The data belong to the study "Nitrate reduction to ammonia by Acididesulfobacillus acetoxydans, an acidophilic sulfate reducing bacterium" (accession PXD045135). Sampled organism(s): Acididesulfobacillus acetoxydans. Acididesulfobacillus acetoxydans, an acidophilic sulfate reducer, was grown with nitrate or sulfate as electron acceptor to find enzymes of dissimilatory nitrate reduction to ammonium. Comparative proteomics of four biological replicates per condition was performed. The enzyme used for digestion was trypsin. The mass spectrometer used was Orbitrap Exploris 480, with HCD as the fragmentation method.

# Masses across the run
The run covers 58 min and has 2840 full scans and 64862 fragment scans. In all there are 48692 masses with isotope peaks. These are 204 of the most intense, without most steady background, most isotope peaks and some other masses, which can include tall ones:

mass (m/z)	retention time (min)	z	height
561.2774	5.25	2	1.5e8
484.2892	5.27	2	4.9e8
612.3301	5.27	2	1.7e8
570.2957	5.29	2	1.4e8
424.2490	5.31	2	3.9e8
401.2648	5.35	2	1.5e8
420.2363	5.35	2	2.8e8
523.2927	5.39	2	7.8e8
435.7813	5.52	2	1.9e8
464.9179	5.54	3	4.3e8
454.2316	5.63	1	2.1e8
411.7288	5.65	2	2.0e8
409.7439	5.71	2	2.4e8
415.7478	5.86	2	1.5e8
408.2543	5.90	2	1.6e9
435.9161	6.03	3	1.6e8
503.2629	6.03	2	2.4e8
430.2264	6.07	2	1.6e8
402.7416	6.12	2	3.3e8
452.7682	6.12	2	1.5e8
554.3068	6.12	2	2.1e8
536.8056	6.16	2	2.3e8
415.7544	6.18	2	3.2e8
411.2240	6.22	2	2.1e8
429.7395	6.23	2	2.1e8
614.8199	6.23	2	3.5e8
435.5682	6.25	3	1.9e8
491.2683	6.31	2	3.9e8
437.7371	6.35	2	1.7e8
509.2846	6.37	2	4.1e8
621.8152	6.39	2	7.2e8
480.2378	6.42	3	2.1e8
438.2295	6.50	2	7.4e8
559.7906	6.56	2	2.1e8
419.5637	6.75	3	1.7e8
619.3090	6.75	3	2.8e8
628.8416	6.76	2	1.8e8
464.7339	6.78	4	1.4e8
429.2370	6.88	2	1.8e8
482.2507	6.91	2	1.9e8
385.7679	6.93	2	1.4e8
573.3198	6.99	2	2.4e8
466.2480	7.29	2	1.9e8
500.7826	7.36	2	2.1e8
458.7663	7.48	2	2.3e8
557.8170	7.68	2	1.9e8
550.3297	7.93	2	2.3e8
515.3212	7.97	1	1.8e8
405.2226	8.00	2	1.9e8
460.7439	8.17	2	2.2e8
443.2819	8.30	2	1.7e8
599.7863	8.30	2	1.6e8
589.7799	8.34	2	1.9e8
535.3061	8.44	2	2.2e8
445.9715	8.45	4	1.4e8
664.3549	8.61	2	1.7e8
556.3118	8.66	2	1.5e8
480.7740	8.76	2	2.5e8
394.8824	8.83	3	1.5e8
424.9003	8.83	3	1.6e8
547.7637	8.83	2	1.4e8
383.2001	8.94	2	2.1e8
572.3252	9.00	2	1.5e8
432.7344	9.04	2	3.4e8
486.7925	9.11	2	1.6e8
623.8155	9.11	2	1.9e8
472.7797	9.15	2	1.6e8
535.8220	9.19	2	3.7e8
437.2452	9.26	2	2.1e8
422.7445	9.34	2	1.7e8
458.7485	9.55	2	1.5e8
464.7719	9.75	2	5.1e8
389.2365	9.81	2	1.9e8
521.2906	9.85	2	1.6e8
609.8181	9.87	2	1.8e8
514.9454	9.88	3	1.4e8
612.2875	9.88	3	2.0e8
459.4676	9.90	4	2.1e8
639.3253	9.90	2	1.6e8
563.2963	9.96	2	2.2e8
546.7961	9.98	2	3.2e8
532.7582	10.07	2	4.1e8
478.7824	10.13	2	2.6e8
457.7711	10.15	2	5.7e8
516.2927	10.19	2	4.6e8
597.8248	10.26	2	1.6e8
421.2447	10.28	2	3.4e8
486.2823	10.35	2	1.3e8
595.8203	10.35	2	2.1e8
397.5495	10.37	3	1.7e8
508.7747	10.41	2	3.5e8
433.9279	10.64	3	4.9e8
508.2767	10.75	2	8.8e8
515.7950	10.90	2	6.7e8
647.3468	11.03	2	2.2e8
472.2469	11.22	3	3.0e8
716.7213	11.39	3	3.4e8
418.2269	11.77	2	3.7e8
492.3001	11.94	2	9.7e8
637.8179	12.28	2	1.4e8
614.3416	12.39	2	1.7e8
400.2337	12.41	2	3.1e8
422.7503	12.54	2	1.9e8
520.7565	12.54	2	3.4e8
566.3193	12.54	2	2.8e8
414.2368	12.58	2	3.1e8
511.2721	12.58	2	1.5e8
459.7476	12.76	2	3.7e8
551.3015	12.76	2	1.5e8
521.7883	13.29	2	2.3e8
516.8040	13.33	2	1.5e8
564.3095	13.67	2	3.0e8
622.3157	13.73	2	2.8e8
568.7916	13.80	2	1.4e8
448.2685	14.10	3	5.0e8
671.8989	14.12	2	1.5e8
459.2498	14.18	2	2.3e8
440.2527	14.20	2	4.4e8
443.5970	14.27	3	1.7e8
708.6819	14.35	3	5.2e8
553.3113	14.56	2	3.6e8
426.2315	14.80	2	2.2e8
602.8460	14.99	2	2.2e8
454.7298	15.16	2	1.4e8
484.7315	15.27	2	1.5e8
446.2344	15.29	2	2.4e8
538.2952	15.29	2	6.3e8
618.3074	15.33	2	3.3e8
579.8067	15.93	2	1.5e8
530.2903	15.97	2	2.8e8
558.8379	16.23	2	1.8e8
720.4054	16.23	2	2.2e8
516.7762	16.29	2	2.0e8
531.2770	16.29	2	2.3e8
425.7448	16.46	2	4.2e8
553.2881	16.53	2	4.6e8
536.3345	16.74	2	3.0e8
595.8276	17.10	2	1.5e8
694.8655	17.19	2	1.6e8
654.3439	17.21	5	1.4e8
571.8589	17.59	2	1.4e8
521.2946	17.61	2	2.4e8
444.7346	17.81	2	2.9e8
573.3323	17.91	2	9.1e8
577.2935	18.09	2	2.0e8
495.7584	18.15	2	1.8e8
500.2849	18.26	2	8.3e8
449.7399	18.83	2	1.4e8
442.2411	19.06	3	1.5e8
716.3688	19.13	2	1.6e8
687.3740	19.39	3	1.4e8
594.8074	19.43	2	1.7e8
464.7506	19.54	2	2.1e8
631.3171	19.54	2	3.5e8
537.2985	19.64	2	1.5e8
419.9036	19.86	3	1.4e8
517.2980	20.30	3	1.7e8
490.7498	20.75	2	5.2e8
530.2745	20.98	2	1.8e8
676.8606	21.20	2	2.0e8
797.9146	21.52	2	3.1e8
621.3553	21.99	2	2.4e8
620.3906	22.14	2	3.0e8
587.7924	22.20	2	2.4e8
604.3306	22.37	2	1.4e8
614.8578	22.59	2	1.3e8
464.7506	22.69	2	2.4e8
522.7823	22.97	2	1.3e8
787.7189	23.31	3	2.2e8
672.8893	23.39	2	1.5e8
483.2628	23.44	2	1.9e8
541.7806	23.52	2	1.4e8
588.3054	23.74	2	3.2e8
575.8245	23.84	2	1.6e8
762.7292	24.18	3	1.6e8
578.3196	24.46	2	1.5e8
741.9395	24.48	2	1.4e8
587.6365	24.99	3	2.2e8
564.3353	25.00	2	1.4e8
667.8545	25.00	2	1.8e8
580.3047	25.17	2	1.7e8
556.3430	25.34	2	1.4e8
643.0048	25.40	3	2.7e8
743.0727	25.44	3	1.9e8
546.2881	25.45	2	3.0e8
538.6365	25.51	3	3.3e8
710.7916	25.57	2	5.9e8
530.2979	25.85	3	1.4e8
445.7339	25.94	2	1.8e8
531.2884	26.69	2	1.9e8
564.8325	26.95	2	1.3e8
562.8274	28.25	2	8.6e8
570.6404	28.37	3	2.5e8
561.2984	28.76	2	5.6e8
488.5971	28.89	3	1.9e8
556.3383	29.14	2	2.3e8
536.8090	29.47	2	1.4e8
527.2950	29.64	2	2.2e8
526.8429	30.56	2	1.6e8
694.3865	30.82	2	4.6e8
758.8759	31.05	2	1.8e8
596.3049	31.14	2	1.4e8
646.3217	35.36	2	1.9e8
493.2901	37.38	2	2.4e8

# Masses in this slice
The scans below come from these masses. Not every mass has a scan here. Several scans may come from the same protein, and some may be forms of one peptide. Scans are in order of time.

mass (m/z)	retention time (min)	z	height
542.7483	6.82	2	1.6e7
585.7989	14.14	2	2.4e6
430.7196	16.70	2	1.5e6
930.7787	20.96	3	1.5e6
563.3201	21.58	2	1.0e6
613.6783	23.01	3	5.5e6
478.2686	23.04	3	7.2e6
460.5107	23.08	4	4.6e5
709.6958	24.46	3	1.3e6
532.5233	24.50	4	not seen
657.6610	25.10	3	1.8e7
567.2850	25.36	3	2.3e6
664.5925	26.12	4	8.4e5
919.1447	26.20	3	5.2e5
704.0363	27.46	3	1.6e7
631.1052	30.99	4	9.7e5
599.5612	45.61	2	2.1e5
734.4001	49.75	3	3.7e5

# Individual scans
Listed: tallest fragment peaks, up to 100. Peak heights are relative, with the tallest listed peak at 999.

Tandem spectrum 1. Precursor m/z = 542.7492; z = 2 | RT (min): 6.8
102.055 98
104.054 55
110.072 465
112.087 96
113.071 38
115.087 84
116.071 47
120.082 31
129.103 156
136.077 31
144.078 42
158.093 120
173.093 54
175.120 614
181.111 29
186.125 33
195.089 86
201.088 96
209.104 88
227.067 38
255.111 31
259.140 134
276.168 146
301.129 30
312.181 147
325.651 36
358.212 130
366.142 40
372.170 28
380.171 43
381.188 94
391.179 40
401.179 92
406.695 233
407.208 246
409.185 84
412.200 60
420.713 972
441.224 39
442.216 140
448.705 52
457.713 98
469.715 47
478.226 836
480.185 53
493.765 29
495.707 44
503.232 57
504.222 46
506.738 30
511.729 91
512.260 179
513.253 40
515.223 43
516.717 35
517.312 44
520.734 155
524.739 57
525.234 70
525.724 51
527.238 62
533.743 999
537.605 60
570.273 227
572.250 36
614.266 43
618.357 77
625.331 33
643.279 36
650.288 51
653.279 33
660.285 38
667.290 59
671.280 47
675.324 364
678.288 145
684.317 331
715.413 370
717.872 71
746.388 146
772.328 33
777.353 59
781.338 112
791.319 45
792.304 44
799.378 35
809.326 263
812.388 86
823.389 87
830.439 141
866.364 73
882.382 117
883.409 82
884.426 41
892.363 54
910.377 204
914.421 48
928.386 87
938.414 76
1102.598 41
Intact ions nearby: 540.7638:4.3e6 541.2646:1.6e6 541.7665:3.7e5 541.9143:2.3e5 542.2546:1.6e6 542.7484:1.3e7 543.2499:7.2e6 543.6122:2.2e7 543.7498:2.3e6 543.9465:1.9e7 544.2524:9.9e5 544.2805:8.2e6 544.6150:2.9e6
Identified fragments: y1 +R = 175.120, y2 +T = 276.168, y3 +M = 407.208, y4 +Y = 570.273, y5 +N = 684.317, y6^2 +R = 420.713, y7^2 +D = 478.226, b3 +EDR = 401.179, b4 +N = 515.223, b5 +Y = 678.288, b6 +M = 809.326, b7 +T = 910.377, y1-NH3 = 158.093, y2-NH3 = 259.140, y5-NH3 = 667.290, y6-NH3 = 823.389, y6-NH3^2 = 412.200, y7-NH3 = 938.414, y7-NH3^2 = 469.715, b2-H2O = 227.067, b6-H2O = 791.319, b6-NH3 = 792.304, b7-H2O = 892.363, a1 = 102.055, a5 = 650.288, a6 = 781.338, a7 = 882.382, prec-H2O^2 = 533.743, imm(M) = 104.054, imm(R-NH3) = 112.087, imm(Y) = 136.077
Ranking:
* EDRNYMTR 99%
Further peaks fit a co-eluting peptide: HGGGAFSGKDPTKVDR [z=3] - b2 = 195.089, b5 = 380.171, y4 = 517.312, b6 = 527.238, y5 = 618.357, y6 = 715.413, y7 = 830.439, b10 = 914.421, y10 = 1102.598

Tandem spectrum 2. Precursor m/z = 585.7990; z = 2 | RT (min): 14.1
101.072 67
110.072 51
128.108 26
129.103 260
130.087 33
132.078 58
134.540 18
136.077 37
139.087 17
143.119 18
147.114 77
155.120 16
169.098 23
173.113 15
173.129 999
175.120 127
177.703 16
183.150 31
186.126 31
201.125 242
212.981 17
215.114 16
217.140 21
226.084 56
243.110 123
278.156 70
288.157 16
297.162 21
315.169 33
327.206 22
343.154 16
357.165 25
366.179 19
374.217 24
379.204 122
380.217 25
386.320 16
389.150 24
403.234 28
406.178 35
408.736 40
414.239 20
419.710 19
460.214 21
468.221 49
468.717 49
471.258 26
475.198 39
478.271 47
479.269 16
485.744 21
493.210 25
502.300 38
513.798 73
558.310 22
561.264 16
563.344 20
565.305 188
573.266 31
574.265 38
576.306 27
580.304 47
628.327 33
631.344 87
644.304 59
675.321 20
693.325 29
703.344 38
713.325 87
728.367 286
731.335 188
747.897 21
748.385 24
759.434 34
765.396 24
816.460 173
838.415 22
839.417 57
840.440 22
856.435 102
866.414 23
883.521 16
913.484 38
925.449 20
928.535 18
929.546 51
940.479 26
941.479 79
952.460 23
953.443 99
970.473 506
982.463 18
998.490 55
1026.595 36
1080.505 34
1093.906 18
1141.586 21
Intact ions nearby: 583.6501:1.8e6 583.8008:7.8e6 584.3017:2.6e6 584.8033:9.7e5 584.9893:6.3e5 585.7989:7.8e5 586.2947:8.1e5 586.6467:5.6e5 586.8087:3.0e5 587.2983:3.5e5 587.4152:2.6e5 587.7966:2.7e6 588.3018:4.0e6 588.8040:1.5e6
Identified fragments: y1 +K = 147.114, y2 +M = 278.156, y3 +T = 379.204, y4 +V = 478.271, y5 +S = 565.305, y6 +Y = 728.367, y7 +Q = 856.435, y8 +N = 970.473, y8^2 = 485.744, b2 +TV = 201.125, b3 +N = 315.169, b6 +QYS = 693.325, y1-H2O = 129.103, y1-NH3 = 130.087, y7-H2O = 838.415, y7-H2O^2 = 419.710, y8-H2O = 952.460, y8-NH3 = 953.443, b3-H2O = 297.162, b6-H2O = 675.321, a2 = 173.129, NQ-CO internal = 215.114, NQ internal = 243.110, SVT internal = 288.157, NQY internal = 406.178, NQYS internal = 493.210, imm(Q) = 101.072, imm(Y) = 136.077
Ranking:
* TVNQYSVTMK 99%
Further peaks fit a co-eluting peptide: ARESEASPLGKEVLDR [z=3] - y1 = 175.120, y3 = 403.234, y4 = 502.300, b5 = 573.266, y5 = 631.344, b6 = 644.304, b7 = 731.335, y7 = 816.460, y8 = 929.546, b9 = 941.479, y9 = 1026.595

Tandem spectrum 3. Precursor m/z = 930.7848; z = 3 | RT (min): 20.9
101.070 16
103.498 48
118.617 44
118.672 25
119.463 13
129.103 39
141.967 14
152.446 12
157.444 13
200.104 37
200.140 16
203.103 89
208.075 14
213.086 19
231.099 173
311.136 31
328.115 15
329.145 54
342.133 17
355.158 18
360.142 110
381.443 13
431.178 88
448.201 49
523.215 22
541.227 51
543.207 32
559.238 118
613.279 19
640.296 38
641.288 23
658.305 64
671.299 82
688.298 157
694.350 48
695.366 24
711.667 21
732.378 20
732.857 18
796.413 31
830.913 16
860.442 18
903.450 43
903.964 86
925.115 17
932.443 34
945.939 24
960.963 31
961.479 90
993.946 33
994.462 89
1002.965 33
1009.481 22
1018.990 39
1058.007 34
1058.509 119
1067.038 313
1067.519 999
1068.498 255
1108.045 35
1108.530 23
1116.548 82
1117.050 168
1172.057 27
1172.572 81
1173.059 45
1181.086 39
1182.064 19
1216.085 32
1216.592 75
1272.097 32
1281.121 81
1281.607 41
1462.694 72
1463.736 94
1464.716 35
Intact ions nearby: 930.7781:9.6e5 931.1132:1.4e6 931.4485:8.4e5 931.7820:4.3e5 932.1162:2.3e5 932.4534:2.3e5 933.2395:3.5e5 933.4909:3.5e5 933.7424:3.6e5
Identified fragments: y5 = 694.350, y8 +SLD = 1009.481, y12 = 1462.694, y16^2 = 903.450, y17^2 +D = 960.963, y20^2 +VPD = 1116.548, y22^2 +AQ = 1216.085, b2 +TE = 231.099, b3 +E = 360.142, b4 +A = 431.178, b5 +Q = 559.238, b6 +V = 658.305, y1-H2O = 129.103, y19-H2O^2 = 1058.007, y19-NH3^2 = 1058.509, y20-NH3^2 = 1108.045, y21-NH3^2 = 1172.057, y23-NH3^2 = 1272.097, b2-H2O = 213.086, b3-H2O = 342.133, b5-H2O = 541.227, b6-H2O = 640.296, b6-NH3 = 641.288, a2 = 203.103, prec-NH3^3 = 925.115, EAQ-H2O internal = 311.136, PDD internal = 328.115, EAQ internal = 329.145, PDDSGA internal = 543.207, imm(Q) = 101.070, y20^2 13C = 1117.050, y22^2 13C = 1216.592
Ranking:
* TEEAQVPDDSGAKPENLSLDREFDK 90%

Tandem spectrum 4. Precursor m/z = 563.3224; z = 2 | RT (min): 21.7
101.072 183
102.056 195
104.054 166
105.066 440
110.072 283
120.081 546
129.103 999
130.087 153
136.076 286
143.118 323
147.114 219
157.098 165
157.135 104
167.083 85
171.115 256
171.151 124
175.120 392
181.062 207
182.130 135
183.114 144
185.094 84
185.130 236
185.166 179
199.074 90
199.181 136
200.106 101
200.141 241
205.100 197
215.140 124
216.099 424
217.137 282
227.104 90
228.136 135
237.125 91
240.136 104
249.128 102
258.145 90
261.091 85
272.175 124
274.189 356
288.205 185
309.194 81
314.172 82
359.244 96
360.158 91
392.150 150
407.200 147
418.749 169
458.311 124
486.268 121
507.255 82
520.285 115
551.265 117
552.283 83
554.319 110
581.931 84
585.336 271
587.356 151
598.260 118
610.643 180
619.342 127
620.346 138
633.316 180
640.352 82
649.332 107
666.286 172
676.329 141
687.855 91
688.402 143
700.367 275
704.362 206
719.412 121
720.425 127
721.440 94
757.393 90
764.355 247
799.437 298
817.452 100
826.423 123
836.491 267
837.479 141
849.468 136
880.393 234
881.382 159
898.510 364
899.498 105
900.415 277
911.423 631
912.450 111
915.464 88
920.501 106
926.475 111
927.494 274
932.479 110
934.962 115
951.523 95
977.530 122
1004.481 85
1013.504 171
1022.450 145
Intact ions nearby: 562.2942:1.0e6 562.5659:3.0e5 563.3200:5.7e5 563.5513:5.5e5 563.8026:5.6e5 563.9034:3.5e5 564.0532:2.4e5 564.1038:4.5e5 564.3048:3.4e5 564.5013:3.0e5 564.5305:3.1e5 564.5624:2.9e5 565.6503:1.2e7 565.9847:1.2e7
Identified fragments: y1 +R = 175.120, y2 +V = 274.189, y4 +PD = 486.268, y5 +V = 585.336, y6 +D = 700.367, y7 +V = 799.437, y8 +V = 898.510, b2 +QV = 228.136, b9 = 951.523, b3-H2O = 309.194, b7-H2O = 719.412, a1 = 101.072, a2 = 200.141, prec-H2O^2 = 554.319
Ranking:
* QVVVDVPDVR 99%
Further peaks fit a co-eluting peptide: AAIKNAEIDKRQDFNDAQVTEVLAR [z=5] - y3 = 359.244, y4 = 458.311, y5 = 587.356, y6 = 688.402

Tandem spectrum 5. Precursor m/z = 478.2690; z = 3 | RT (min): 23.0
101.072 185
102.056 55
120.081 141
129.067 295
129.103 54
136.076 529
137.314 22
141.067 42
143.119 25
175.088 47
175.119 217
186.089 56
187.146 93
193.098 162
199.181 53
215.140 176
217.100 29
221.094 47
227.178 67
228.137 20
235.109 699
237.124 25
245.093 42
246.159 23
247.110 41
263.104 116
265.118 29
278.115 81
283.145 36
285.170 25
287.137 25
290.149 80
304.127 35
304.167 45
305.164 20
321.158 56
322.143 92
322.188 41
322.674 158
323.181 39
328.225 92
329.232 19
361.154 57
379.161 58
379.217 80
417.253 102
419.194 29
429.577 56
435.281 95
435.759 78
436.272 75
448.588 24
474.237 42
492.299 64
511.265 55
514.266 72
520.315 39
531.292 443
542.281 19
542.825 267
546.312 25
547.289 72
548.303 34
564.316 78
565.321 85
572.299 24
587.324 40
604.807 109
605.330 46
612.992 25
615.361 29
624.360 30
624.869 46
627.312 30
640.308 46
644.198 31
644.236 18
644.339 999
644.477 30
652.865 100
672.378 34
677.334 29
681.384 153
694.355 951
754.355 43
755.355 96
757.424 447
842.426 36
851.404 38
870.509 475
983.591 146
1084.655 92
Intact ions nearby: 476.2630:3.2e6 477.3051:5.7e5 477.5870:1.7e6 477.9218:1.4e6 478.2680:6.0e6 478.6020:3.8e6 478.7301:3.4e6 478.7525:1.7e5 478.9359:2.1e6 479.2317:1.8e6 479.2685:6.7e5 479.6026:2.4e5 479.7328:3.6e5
Identified fragments: y1 +R = 175.119, y2 +D = 290.149, y3 +E = 419.194, y4 +K = 547.289, y5 +P = 644.339, y5^2 = 322.674, y6 +L = 757.424, y6^2 = 379.217, y7 +L = 870.509, y7^2 = 435.759, y8 +L = 983.591, y8^2 = 492.299, y9 +T = 1084.655, y9^2 = 542.825, y10^2 +Y = 624.360, y11^2 +G = 652.865, y12^2 +G = 681.384, b2 +AG = 129.067, b3 +G = 186.089, y5-NH3 = 627.312, y10-H2O^2 = 615.361, y12-H2O^2 = 672.378, a2 = 101.072, TL-CO internal = 187.146, GY-CO internal = 193.098, LL-CO internal = 199.181, TL internal = 215.140, GY internal = 221.094, LL internal = 227.178, YT-CO internal = 237.124, YT-H2O internal = 247.110, YT internal = 265.118, GGY internal = 278.115, GYT internal = 322.143, TLL internal = 328.225, GGYT internal = 379.161, imm(E) = 102.056, imm(Y) = 136.076
Ranking:
* AGGYTLLLPKEDR 99%
Further peaks fit a co-eluting peptide: GRAPEENLELFR [z=3] - b3 = 285.170, y2 = 322.188, b5 = 511.265, y4 = 564.316, b6 = 640.308, b7 = 754.355

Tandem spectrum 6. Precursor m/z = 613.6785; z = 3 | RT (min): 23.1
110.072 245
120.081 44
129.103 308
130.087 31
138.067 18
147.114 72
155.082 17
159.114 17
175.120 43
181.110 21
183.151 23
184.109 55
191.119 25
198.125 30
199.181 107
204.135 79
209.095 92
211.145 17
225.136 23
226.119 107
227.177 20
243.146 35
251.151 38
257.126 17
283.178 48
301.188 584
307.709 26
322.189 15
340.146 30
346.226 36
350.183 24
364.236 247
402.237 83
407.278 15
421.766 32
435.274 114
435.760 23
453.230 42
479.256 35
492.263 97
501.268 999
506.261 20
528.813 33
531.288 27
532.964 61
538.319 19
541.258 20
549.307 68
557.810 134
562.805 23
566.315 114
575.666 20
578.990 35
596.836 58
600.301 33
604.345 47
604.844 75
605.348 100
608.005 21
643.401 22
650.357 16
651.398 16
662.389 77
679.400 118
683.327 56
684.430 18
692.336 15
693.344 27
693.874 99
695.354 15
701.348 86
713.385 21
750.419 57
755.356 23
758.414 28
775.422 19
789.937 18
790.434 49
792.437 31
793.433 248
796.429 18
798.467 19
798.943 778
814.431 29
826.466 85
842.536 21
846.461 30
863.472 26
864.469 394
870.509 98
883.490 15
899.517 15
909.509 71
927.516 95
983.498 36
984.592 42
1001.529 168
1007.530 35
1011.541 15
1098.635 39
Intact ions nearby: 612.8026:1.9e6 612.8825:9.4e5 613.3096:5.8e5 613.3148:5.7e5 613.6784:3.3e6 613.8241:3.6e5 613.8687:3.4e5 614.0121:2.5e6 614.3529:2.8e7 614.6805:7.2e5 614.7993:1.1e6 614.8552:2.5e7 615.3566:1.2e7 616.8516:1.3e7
Identified fragments: y1 +R = 175.120, y5^2 = 307.709, y7^2 +LD = 421.766, y9^2 +VD = 528.813, y11^2 +QD = 650.357, y12^2 +S = 693.874, y13^2 +L = 750.419, y14^2 +P = 798.943, y14^3 = 532.964, y15^3 +K = 575.666, b2 +NK = 243.146, y14-H2O^2 = 789.937, y14-NH3^2 = 790.434, b2-H2O = 225.136, b2-NH3 = 226.119, b3-H2O = 322.189, b4-H2O = 435.274, b8-H2O = 864.469, prec-NH3^3 = 608.005
Ranking:
* NKPLSQDVDLDVLARR 99%
Further peaks fit a co-eluting peptide: LLHAMIFTPGK [z=2] - y1 = 147.114, y2 = 204.135, b2 = 227.177, y3 = 301.188, b3 = 364.236, y4 = 402.237, y5 = 549.307, b5 = 566.315, y6 = 662.389, b6 = 679.400, y7 = 793.433, b7 = 826.466, b8 = 927.516, y9 = 1001.529

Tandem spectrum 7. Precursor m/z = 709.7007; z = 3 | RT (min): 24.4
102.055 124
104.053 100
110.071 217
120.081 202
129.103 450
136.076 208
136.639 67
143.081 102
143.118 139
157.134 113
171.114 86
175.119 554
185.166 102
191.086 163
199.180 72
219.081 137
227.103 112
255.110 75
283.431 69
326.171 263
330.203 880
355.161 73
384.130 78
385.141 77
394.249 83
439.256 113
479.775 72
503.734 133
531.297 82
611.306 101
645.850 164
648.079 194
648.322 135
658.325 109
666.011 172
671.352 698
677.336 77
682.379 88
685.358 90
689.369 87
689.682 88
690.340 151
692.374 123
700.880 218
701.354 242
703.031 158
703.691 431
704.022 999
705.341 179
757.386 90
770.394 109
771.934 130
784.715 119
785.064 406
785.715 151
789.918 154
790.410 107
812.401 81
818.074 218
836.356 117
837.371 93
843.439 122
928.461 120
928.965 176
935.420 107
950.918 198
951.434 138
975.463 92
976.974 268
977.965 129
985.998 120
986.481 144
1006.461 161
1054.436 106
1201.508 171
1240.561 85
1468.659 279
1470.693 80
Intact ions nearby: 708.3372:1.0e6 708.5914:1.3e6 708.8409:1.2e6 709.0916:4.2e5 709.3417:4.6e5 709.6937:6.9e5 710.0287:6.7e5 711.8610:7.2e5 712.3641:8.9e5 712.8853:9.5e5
Identified fragments: y1 +R = 175.119, y4 +EAR = 531.297, y5^2 +K = 330.203, y8^2 +AID = 479.775, y14^2 = 789.918, y16^2 +NY = 928.461, y17^3 +R = 671.352, b7 = 836.356, b8 +V = 935.420, b9 +A = 1006.461, b9^2 = 503.734, b11 +YA = 1240.561, b12^2 +I = 677.336, b13 +D = 1468.659, b17^2 = 976.974, y6-NH3 = 757.386, b2-NH3 = 255.110, prec-H2O^3 = 703.691, prec-NH3^3 = 704.022, imm(E) = 102.055, imm(Y) = 136.076, y16^2 13C = 928.965
Ranking:
* DRNYSEAVAYAIDKEARR 90%

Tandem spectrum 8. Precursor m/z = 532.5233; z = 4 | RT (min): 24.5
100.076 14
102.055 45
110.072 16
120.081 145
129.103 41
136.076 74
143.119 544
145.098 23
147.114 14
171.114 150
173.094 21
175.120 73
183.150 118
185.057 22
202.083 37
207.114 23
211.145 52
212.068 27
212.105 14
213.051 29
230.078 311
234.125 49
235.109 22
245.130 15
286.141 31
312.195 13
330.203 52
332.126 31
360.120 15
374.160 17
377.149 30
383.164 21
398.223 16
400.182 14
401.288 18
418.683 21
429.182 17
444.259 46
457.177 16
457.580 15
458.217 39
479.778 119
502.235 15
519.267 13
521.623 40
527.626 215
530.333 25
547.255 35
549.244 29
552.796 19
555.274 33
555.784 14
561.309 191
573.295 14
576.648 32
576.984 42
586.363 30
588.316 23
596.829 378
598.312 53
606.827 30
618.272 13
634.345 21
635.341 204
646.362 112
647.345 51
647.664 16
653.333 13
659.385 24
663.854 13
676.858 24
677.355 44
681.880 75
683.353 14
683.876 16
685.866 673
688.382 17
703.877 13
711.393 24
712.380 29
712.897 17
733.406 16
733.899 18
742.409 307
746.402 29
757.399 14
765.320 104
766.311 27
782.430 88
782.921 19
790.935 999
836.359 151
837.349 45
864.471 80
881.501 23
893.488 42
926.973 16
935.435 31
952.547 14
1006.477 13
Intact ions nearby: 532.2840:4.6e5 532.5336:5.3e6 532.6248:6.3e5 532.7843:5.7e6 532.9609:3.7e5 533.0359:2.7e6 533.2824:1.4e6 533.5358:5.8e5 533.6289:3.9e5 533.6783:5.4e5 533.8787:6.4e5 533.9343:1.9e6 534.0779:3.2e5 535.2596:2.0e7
Same neutral mass as scan 7, at another charge and at about the same time. The peaks in common include scan 7's b7, b8, y1, y5^2 and y8^2.
Identified fragments: y1 +R = 175.120, y5^2 = 330.203, y7^2 +ID = 444.259, y8^2 +A = 479.778, y9^2 +Y = 561.309, y10^2 +A = 596.829, y10^3 = 398.223, y11^2 +V = 646.362, y12^2 +A = 681.880, y13^2 +E = 746.402, b4 = 549.244, b6 +SE = 765.320, b6^2 = 383.164, b7 +A = 836.359, b7^2 = 418.683, b8 +V = 935.435, y6-NH3 = 757.399, y9-NH3^2 = 552.796, y10-NH3^2 = 588.316, b5-H2O = 618.272, b6-H2O^2 = 374.160, imm(E) = 102.055, imm(Y) = 136.076
Ranking:
* DRNYSEAVAYAIDKEARR 98%
Further peaks fit a co-eluting peptide: AVDNFPITGYRPHEELIR [z=4] - b2 = 171.114, b3 = 286.141, b4 = 400.182, y3 = 401.288, y4 = 530.333, b5 = 547.255, y7 = 893.488

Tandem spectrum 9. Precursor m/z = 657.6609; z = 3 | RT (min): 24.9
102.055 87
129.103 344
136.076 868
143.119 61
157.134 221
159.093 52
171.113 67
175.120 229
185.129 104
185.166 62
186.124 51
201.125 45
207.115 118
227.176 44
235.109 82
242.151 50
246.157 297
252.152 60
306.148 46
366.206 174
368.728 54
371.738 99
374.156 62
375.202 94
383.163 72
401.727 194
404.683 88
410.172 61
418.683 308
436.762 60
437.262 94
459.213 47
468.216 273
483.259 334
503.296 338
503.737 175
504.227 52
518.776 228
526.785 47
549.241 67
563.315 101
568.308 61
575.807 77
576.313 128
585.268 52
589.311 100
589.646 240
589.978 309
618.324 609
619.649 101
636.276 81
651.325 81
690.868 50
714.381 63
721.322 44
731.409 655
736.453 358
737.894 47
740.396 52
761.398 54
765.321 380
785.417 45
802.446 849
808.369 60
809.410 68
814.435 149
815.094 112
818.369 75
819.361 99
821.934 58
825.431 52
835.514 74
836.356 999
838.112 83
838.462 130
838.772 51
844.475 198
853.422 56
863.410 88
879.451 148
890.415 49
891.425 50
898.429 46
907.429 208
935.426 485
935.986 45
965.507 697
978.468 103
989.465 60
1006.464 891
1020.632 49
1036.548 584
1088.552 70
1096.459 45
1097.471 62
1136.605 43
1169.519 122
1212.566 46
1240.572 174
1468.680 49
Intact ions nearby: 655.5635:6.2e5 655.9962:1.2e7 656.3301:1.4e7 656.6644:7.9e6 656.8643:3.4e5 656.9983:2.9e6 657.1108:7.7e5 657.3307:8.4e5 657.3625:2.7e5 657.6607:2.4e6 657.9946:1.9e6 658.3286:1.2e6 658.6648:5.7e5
Relative to scan 8, this peptide measures about 156.10 Da lighter. Recurring here: scan 8's b4, b6, b6^2, b7, b7^2, b8 and y1. Shifted by that mass, divided by the ion's charge: that scan's y5^2 to 252.152 (y4^2 here), y7^2 to 366.206 (y6^2 here), y8^2 to 401.727 (y7^2 here), y9^2 to 483.259 (y8^2 here), y10^2 to 518.776 (y9^2 here).
Identified fragments: y1 +R = 175.120, y2 +A = 246.157, y3 +E = 375.202, y4 +K = 503.296, y4^2 = 252.152, y5 +D = 618.324, y6 +I = 731.409, y6^2 = 366.206, y7 +A = 802.446, y7^2 = 401.727, y8 +Y = 965.507, y8^2 = 483.259, y9 +A = 1036.548, y9^2 = 518.776, y10^2 +V = 568.308, b4 = 549.241, b5 +S = 636.276, b6 +E = 765.321, b6^2 = 383.163, b7 +A = 836.356, b7^2 = 418.683, b8 +V = 935.426, b8^2 = 468.216, b9 +A = 1006.464, b9^2 = 503.737, b10 +Y = 1169.519, b10^2 = 585.268, b11 +A = 1240.572, b13 +ID = 1468.680, b15^2 +KE = 863.410, y6-NH3 = 714.381, y7-NH3 = 785.417, b6-H2O^2 = 374.156, b7-NH3^2 = 410.172, b8-H2O^2 = 459.213, b16-NH3^2 = 890.415, a8 = 907.429, a9 = 978.468, a11 = 1212.566, AV-CO internal = 143.119, AV internal = 171.113, AY-CO internal = 207.115, AY internal = 235.109, AYA internal = 306.148, imm(E) = 102.055, imm(Y) = 136.076
Ranking:
* DRNYSEAVAYAIDKEAR 99%
Further peaks fit a co-eluting peptide: LAGAEIARTEWYNEGKVPLHTLR [z=4] - b2 = 185.129, b3 = 242.151, y6 = 736.453, y7 = 835.514, y9 = 1020.632

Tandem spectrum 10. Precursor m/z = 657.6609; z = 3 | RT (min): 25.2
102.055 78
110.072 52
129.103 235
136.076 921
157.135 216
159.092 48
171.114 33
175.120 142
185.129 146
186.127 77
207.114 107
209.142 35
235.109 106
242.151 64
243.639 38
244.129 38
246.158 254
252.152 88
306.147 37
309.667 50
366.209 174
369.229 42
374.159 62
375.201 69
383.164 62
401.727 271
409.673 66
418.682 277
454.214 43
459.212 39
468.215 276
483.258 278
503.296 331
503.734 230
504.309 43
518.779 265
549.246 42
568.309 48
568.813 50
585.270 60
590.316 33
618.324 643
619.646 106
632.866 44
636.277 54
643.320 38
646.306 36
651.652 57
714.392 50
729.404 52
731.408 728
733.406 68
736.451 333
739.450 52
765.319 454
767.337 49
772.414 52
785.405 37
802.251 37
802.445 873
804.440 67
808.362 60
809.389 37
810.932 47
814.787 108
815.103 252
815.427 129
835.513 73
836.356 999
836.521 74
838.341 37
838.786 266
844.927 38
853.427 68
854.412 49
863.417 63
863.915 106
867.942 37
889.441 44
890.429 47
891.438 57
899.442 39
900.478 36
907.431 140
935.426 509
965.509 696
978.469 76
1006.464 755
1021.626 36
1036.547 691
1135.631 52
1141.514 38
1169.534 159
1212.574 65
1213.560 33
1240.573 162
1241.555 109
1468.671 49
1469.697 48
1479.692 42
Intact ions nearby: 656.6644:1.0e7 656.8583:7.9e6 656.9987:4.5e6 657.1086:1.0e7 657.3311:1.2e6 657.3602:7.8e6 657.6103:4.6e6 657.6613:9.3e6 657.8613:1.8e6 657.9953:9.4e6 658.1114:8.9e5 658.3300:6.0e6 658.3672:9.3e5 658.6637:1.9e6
The same precursor as scan 9 and at about the same time. The peaks in common include scan 9's y6^2, y7, y7^2, y8, y8^2, y9, y9^2 and y10^2.
Identified fragments: y1 +R = 175.120, y2 +A = 246.158, y3 +E = 375.201, y4 +K = 503.296, y4^2 = 252.152, y5 +D = 618.324, y5^2 = 309.667, y6 +I = 731.408, y6^2 = 366.209, y7 +A = 802.445, y7^2 = 401.727, y8 +Y = 965.509, y8^2 = 483.258, y9 +A = 1036.547, y9^2 = 518.779, y10 +V = 1135.631, y10^2 = 568.309, b4 = 549.246, b5 +S = 636.277, b6 +E = 765.319, b6^2 = 383.164, b7 +A = 836.356, b7^2 = 418.682, b8 +V = 935.426, b8^2 = 468.215, b9 +A = 1006.464, b9^2 = 503.734, b10 +Y = 1169.534, b10^2 = 585.270, b11 +A = 1240.573, b13 +ID = 1468.671, b15^2 +KE = 863.417, y4-NH3^2 = 243.639, y6-NH3 = 714.392, b6-H2O^2 = 374.159, b7-H2O^2 = 409.673, b8-H2O^2 = 459.212, b15-H2O^2 = 854.412, b16-NH3^2 = 890.429, a7 = 808.362, a8 = 907.431, a9 = 978.469, a11 = 1212.574, prec-H2O^3 = 651.652, AI-CO internal = 157.135, AV internal = 171.114, AI internal = 185.129, AY-CO internal = 207.114, AY internal = 235.109, AVA internal = 242.151, DK internal = 244.129, AYA internal = 306.147, imm(E) = 102.055, imm(Y) = 136.076, y10^2 13C = 568.813, b15^2 13C = 863.915
Ranking:
* DRNYSEAVAYAIDKEAR 99%

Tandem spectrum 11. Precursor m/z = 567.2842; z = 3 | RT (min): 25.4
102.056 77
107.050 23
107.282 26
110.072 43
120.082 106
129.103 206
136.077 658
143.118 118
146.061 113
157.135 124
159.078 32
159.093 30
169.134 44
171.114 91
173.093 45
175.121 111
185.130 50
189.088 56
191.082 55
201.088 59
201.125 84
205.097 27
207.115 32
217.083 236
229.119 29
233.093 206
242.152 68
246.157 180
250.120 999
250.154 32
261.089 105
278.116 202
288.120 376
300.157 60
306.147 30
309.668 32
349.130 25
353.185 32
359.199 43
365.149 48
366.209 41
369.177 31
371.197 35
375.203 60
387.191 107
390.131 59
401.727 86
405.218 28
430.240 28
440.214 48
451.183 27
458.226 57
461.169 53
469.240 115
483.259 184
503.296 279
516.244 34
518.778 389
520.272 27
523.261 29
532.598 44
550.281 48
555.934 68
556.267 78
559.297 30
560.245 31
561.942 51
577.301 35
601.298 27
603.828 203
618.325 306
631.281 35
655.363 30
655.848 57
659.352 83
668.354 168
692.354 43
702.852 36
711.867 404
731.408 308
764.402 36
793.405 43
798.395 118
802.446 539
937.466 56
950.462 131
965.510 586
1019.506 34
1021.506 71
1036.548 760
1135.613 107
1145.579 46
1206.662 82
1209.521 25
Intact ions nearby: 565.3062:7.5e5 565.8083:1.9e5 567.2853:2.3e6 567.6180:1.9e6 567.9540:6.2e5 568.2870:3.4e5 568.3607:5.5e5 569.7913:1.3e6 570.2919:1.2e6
Relative to scan 9, the neutral mass is about 271.13 Da lighter. Shared peaks include scan 9's y6, y6^2, y7, y7^2, y8, y8^2, y9 and y9^2. Moved by the same mass: that scan's b4 to 278.116 (b2 here), b5 to 365.149 (b3 here).
Identified fragments: y1 +R = 175.121, y2 +A = 246.157, y3 +E = 375.203, y4 +K = 503.296, y5 +D = 618.325, y5^2 = 309.668, y6 +I = 731.408, y6^2 = 366.209, y7 +A = 802.446, y7^2 = 401.727, y8 +Y = 965.510, y8^2 = 483.259, y9 +A = 1036.548, y9^2 = 518.778, y10 +V = 1135.613, y11 +A = 1206.662, y11^2 = 603.828, y12^2 +E = 668.354, y13^2 +S = 711.867, y14^2 +Y = 793.405, b2 +NY = 278.116, b3 +S = 365.149, y5-NH3 = 601.298, y12-H2O^2 = 659.352, b2-NH3 = 261.089, a2 = 250.120, AV-CO internal = 143.118, AI-CO internal = 157.135, AV internal = 171.114, EA-CO internal = 173.093, AI internal = 185.130, SE-CO internal = 189.088, EA internal = 201.088, ID-CO internal = 201.125, SE internal = 217.083, ID internal = 229.119, AVA internal = 242.152, SEA internal = 288.120, EAV internal = 300.157, AYA internal = 306.147, EAVA internal = 371.197, SEAV internal = 387.191, AVAY internal = 405.218, YSEA internal = 451.183, imm(E) = 102.056, imm(Y) = 136.077
Ranking:
* NYSEAVAYAIDKEAR 99%

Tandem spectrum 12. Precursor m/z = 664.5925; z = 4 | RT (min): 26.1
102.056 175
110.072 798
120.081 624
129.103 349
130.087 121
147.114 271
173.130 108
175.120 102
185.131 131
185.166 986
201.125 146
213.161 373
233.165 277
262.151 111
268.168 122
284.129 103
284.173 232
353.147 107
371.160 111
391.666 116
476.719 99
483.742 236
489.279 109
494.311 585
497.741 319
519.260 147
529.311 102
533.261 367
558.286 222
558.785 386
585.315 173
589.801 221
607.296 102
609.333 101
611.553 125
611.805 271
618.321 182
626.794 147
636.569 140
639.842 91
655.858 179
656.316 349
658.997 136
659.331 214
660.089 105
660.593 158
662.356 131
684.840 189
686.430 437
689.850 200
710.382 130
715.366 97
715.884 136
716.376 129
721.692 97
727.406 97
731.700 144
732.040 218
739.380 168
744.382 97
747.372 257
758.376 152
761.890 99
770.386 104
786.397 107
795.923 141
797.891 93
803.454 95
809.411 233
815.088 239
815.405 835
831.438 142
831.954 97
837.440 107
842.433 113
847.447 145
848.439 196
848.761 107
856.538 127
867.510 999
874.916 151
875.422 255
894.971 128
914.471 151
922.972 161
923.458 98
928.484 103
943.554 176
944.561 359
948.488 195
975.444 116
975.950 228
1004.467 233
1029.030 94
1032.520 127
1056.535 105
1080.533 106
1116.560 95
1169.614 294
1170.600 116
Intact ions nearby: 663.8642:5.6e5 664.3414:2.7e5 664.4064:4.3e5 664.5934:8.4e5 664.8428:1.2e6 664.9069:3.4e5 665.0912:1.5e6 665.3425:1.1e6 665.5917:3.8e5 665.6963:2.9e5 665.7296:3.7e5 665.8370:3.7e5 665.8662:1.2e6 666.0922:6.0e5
Identified fragments: y1 +K = 147.114, y2 +H = 284.173, y4 +PL = 494.311, y5 +D = 609.333, y6 +T = 710.382, y7 +H = 847.447, y8 +T = 948.488, y12^2 = 689.850, y13^2 +V = 739.380, y14^2 +L = 795.923, y15^2 +A = 831.438, y17^2 +GH = 928.484, y20^3 +HEA = 731.700, y22^4 +SY = 611.553, b2 +LV = 213.161, b9^2 = 497.741, b10^2 +A = 533.261, b11^2 +L = 589.801, b15^2 = 797.891, y1-H2O = 129.103, y1-NH3 = 130.087, a2 = 185.166, prec-H2O^4 = 660.089, imm(E) = 102.056, imm(H) = 110.072, y22^4 13C = 611.805, y20^3 13C = 732.040
Ranking:
* LVSYHEAGHALVGEMLTHTDPLHK 99%
Further peaks fit a co-eluting peptide: VKDAHMFVGALPGESIEQEENISR [z=4] - y1 = 175.120, y2 = 262.151, y4 = 489.279, y5 = 618.321, y6 = 747.372, y7 = 875.422, y8 = 1004.467, b10 = 1056.535, b11 = 1169.614

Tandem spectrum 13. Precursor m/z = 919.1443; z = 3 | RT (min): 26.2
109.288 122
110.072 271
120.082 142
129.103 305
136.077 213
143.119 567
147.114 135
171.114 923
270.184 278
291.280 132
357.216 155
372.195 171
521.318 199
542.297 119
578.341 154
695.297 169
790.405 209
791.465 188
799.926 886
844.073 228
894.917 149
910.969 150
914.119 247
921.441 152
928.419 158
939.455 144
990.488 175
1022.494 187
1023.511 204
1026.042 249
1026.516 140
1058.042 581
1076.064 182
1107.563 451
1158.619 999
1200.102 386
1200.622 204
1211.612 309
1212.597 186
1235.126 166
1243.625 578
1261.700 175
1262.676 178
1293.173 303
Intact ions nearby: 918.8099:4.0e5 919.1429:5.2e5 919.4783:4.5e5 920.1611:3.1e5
Identified fragments: y1 +K = 147.114, y18^2 = 1022.494, y19^2 +A = 1058.042, y20^2 +V = 1107.563, y22^2 +GQ = 1200.102, y23^2 +S = 1243.625, y24^2 +V = 1293.173, b2 +AV = 171.114, b3 +V = 270.184, b4 +S = 357.216, b6 +GQ = 542.297, y1-H2O = 129.103, y23-CH4SO^2 = 1211.612, y23-NH3^2 = 1235.126, a2 = 143.119, imm(Y) = 136.077
Ranking:
* AVVSGQVADVQAVTDKTVN[Deamidated]QYSVTM[Oxidation]K 30%
* AVVSGQVADVQAVTDKTVNQ[Deamidated]YSVTM[Oxidation]K 15%
* AVVSGQVADVQ[Deamidated]AVTDKTVNQYSVTM[Oxidation]K 15%
* something unlisted 40%

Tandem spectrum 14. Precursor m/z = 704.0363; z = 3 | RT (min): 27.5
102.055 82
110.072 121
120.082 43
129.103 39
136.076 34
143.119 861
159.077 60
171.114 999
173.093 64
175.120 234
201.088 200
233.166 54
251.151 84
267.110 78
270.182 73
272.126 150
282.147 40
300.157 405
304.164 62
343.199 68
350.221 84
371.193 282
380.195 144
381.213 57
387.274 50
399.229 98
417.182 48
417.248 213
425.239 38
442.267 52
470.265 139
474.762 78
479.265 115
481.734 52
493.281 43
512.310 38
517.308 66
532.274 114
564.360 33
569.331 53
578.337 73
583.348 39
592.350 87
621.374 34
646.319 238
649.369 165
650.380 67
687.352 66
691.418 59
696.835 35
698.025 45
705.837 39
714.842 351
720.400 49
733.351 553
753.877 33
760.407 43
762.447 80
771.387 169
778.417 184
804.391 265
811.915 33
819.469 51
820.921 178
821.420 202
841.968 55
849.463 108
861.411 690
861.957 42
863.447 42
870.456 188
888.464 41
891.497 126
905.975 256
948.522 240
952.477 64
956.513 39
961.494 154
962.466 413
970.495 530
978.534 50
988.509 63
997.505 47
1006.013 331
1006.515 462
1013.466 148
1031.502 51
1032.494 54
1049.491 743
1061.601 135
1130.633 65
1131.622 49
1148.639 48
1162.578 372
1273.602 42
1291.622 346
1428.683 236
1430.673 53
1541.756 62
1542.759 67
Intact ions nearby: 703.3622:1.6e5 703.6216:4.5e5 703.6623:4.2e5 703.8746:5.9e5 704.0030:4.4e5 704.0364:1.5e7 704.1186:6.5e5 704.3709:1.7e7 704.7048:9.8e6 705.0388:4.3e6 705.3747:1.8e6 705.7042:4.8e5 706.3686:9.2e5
Identified fragments: y1 +R = 175.120, y2 +E = 304.164, y3 +L = 417.248, y4 +D = 532.274, y5 +N = 646.319, y6 +S = 733.351, y7 +A = 804.391, y8 +G = 861.411, y9 +T = 962.466, y9^2 = 481.734, y10 +S = 1049.491, y11 +I = 1162.578, y12 +E = 1291.622, y13 +H = 1428.683, y13^2 = 714.842, y14 +L = 1541.756, y14^2 = 771.387, y15^2 +V = 820.921, y16^2 +V = 870.456, y17^2 +A = 905.975, y18^2 +E = 970.495, y19^2 +A = 1006.013, b2 +VA = 171.114, b3 +E = 300.157, b4 +A = 371.193, b5 +V = 470.265, b6 +V = 569.331, b9 +LHE = 948.522, b9^2 = 474.762, b10 +I = 1061.601, b11 +S = 1148.639, y12-H2O = 1273.602, y13-H2O^2 = 705.837, y15-H2O^2 = 811.915, y18-H2O^2 = 961.494, y19-NH3^2 = 997.505, b3-H2O = 282.147, b11-H2O = 1130.633, a2 = 143.119, a4 = 343.199, a5 = 442.267, prec-H2O^3 = 698.025, TG internal = 159.077, AE-CO internal = 173.093, AE internal = 201.088, LH internal = 251.151, HE internal = 267.110, AVV internal = 270.182, AEA internal = 272.126, VLH internal = 350.221, LHE internal = 380.195, EAVV internal = 399.229, VLHE internal = 479.265, LHEI internal = 493.281, imm(E) = 102.055, imm(H) = 110.072, y15^2 13C = 821.420, y19^2 13C = 1006.515, y14 13C = 1542.759
Ranking:
* VAEAVVLHEISTGASNDLER 99%

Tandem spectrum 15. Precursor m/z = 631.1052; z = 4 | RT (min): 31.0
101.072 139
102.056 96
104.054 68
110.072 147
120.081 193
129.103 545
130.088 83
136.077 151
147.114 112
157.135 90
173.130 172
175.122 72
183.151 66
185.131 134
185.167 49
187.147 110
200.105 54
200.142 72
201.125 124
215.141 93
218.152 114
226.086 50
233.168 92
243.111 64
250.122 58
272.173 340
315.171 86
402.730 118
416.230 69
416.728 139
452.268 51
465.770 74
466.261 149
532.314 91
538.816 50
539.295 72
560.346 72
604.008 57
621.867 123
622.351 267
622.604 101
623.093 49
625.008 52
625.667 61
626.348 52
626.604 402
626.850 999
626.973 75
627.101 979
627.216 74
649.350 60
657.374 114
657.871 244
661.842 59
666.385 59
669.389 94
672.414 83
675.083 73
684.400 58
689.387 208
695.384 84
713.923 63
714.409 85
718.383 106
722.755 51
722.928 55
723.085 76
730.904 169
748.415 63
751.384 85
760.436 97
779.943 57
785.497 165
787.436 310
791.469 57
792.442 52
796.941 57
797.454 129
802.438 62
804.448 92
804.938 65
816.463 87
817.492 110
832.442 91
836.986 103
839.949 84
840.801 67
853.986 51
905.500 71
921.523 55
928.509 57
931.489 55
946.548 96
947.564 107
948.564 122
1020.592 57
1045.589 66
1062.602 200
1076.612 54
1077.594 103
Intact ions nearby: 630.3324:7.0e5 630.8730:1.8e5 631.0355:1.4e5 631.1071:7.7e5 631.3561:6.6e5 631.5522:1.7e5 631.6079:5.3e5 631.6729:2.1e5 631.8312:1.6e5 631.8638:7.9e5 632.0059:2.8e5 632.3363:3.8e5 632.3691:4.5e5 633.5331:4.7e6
Identified fragments: y1 +K = 147.114, y2 +A = 218.152, y5 +TLQ = 560.346, y6 +E = 689.387, y7 +K = 817.492, y8 +E = 946.548, y9^2 +M = 539.295, y12^2 +QAL = 695.384, y13^2 +A = 730.904, y14^2 +I = 787.436, y15^2 +V = 836.986, y16^2 +H = 905.500, y16^3 = 604.008, y18^3 +KL = 684.400, y19^3 +D = 722.755, y20^3 +L = 760.436, b2 +QN = 243.111, b12^2 = 666.385, b13^2 +L = 722.928, b21^3 = 792.442, y1-H2O = 129.103, y1-NH3 = 130.088, y2-H2O = 200.142, y2-NH3 = 201.125, y8-H2O = 928.509, b2-NH3 = 226.086, b7-NH3 = 832.442, b7-H2O^2 = 416.230, b7-NH3^2 = 416.728, b8-NH3 = 931.489, b8-H2O^2 = 465.770, b8-NH3^2 = 466.261, b11-H2O^2 = 621.867, b11-NH3^2 = 622.351, b12-H2O^2 = 657.374, b12-NH3^2 = 657.871, b13-H2O^2 = 713.923, b13-NH3^2 = 714.409, b14-NH3^2 = 779.943, a1 = 101.072, prec-H2O^4 = 626.604, prec-NH3^4 = 626.850, IA-CO internal = 157.135, IA internal = 185.131, TL-CO internal = 187.147, AQ internal = 200.105, TL internal = 215.141, imm(E) = 102.056, imm(M) = 104.054, imm(H) = 110.072, prec-NH3^4 13C = 627.101, y19^3 13C = 723.085
Ranking:
* QNLDKLHVIAQALMEKETLQAK 99%

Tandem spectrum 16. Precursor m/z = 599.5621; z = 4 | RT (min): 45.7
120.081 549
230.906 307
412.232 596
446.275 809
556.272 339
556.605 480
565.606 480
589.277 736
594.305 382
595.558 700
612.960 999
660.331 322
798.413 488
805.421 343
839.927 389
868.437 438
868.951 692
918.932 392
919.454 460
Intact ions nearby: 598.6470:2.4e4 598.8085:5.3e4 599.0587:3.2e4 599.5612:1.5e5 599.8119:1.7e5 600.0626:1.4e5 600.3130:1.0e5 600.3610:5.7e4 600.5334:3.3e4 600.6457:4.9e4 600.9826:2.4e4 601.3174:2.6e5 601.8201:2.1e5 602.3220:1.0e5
Identified fragments: y4 = 446.275, y8 = 868.437, y16^2 = 839.927, b4 = 412.232, b18^2 = 918.932, imm(F) = 120.081
Ranking:
* RTPGFTGADLANLVNEAALLSAR with a potassium ion in place of a proton (+37.956 Da) (unlocalised) 40%
* something unlisted 60%

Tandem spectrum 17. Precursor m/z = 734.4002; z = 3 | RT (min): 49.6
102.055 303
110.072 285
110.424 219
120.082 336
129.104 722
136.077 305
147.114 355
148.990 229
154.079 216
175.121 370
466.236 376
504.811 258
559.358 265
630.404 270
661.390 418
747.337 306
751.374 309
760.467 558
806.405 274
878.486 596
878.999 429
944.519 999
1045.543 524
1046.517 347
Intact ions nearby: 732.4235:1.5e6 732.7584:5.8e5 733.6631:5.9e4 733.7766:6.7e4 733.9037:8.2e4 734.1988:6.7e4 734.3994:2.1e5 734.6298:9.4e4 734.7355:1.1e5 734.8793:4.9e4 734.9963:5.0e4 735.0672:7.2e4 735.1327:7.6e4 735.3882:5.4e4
Identified fragments: y1 +R = 175.121, y5 = 559.358, y6 +A = 630.404, y9 +NEA = 944.519, b8 = 747.337, imm(E) = 102.055, imm(F) = 120.082
Ranking:
* TPGFTGADLANLVNEAALLSAR 60%
* something unlisted 40%

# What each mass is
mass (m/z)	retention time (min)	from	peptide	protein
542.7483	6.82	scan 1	EDRNYMTR	ftsH
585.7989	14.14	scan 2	TVNQYSVTMK	ftsH
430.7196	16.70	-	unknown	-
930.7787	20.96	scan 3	TEEAQVPDDSGAKPENLSLDREFDK	ftsH
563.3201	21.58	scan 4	QVVVDVPDVR	ftsH
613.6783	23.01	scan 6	NKPLSQDVDLDVLARR	ftsH
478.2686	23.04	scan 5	AGGYTLLLPKEDR	ftsH
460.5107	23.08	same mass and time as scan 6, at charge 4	NKPLSQDVDLDVLARR	ftsH
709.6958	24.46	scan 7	DRNYSEAVAYAIDKEARR	ftsH
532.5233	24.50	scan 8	DRNYSEAVAYAIDKEARR	ftsH
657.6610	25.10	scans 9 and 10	DRNYSEAVAYAIDKEAR	ftsH
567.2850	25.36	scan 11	NYSEAVAYAIDKEAR	ftsH
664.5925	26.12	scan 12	LVSYHEAGHALVGEMLTHTDPLHK	ftsH
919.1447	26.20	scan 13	AVVSGQVADVQAVTDKTVN[Deamidated]QYSVTM[Oxidation]K (only a guess)	ftsH, if the peptide is right
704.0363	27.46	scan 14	VAEAVVLHEISTGASNDLER	ftsH
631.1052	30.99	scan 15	QNLDKLHVIAQALMEKETLQAK	ftsH
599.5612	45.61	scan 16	RTPGFTGADLANLVNEAALLSAR, carrying a potassium ion in place of a proton (+37.956 Da) at an undetermined site (only a guess)	ftsH, if the peptide is right
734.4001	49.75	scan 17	TPGFTGADLANLVNEAALLSAR (uncertain)	ftsH, if the peptide is right

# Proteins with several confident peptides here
- Scans 1, 2, 3, 4, 5, 6, 7, 8, 9, 10, 11, 12, 14 and 15: 12 peptides of ATP-dependent zinc metalloprotease FtsH (ftsH, A0A8S0W6J9). These scans cover residues 58-67, 321-330, 342-357, 415-438, 447-464, 479-498, 537-554, 569-590 and 625-649 of its 658 residues. Scans 13, 16 and 17 may belong here too.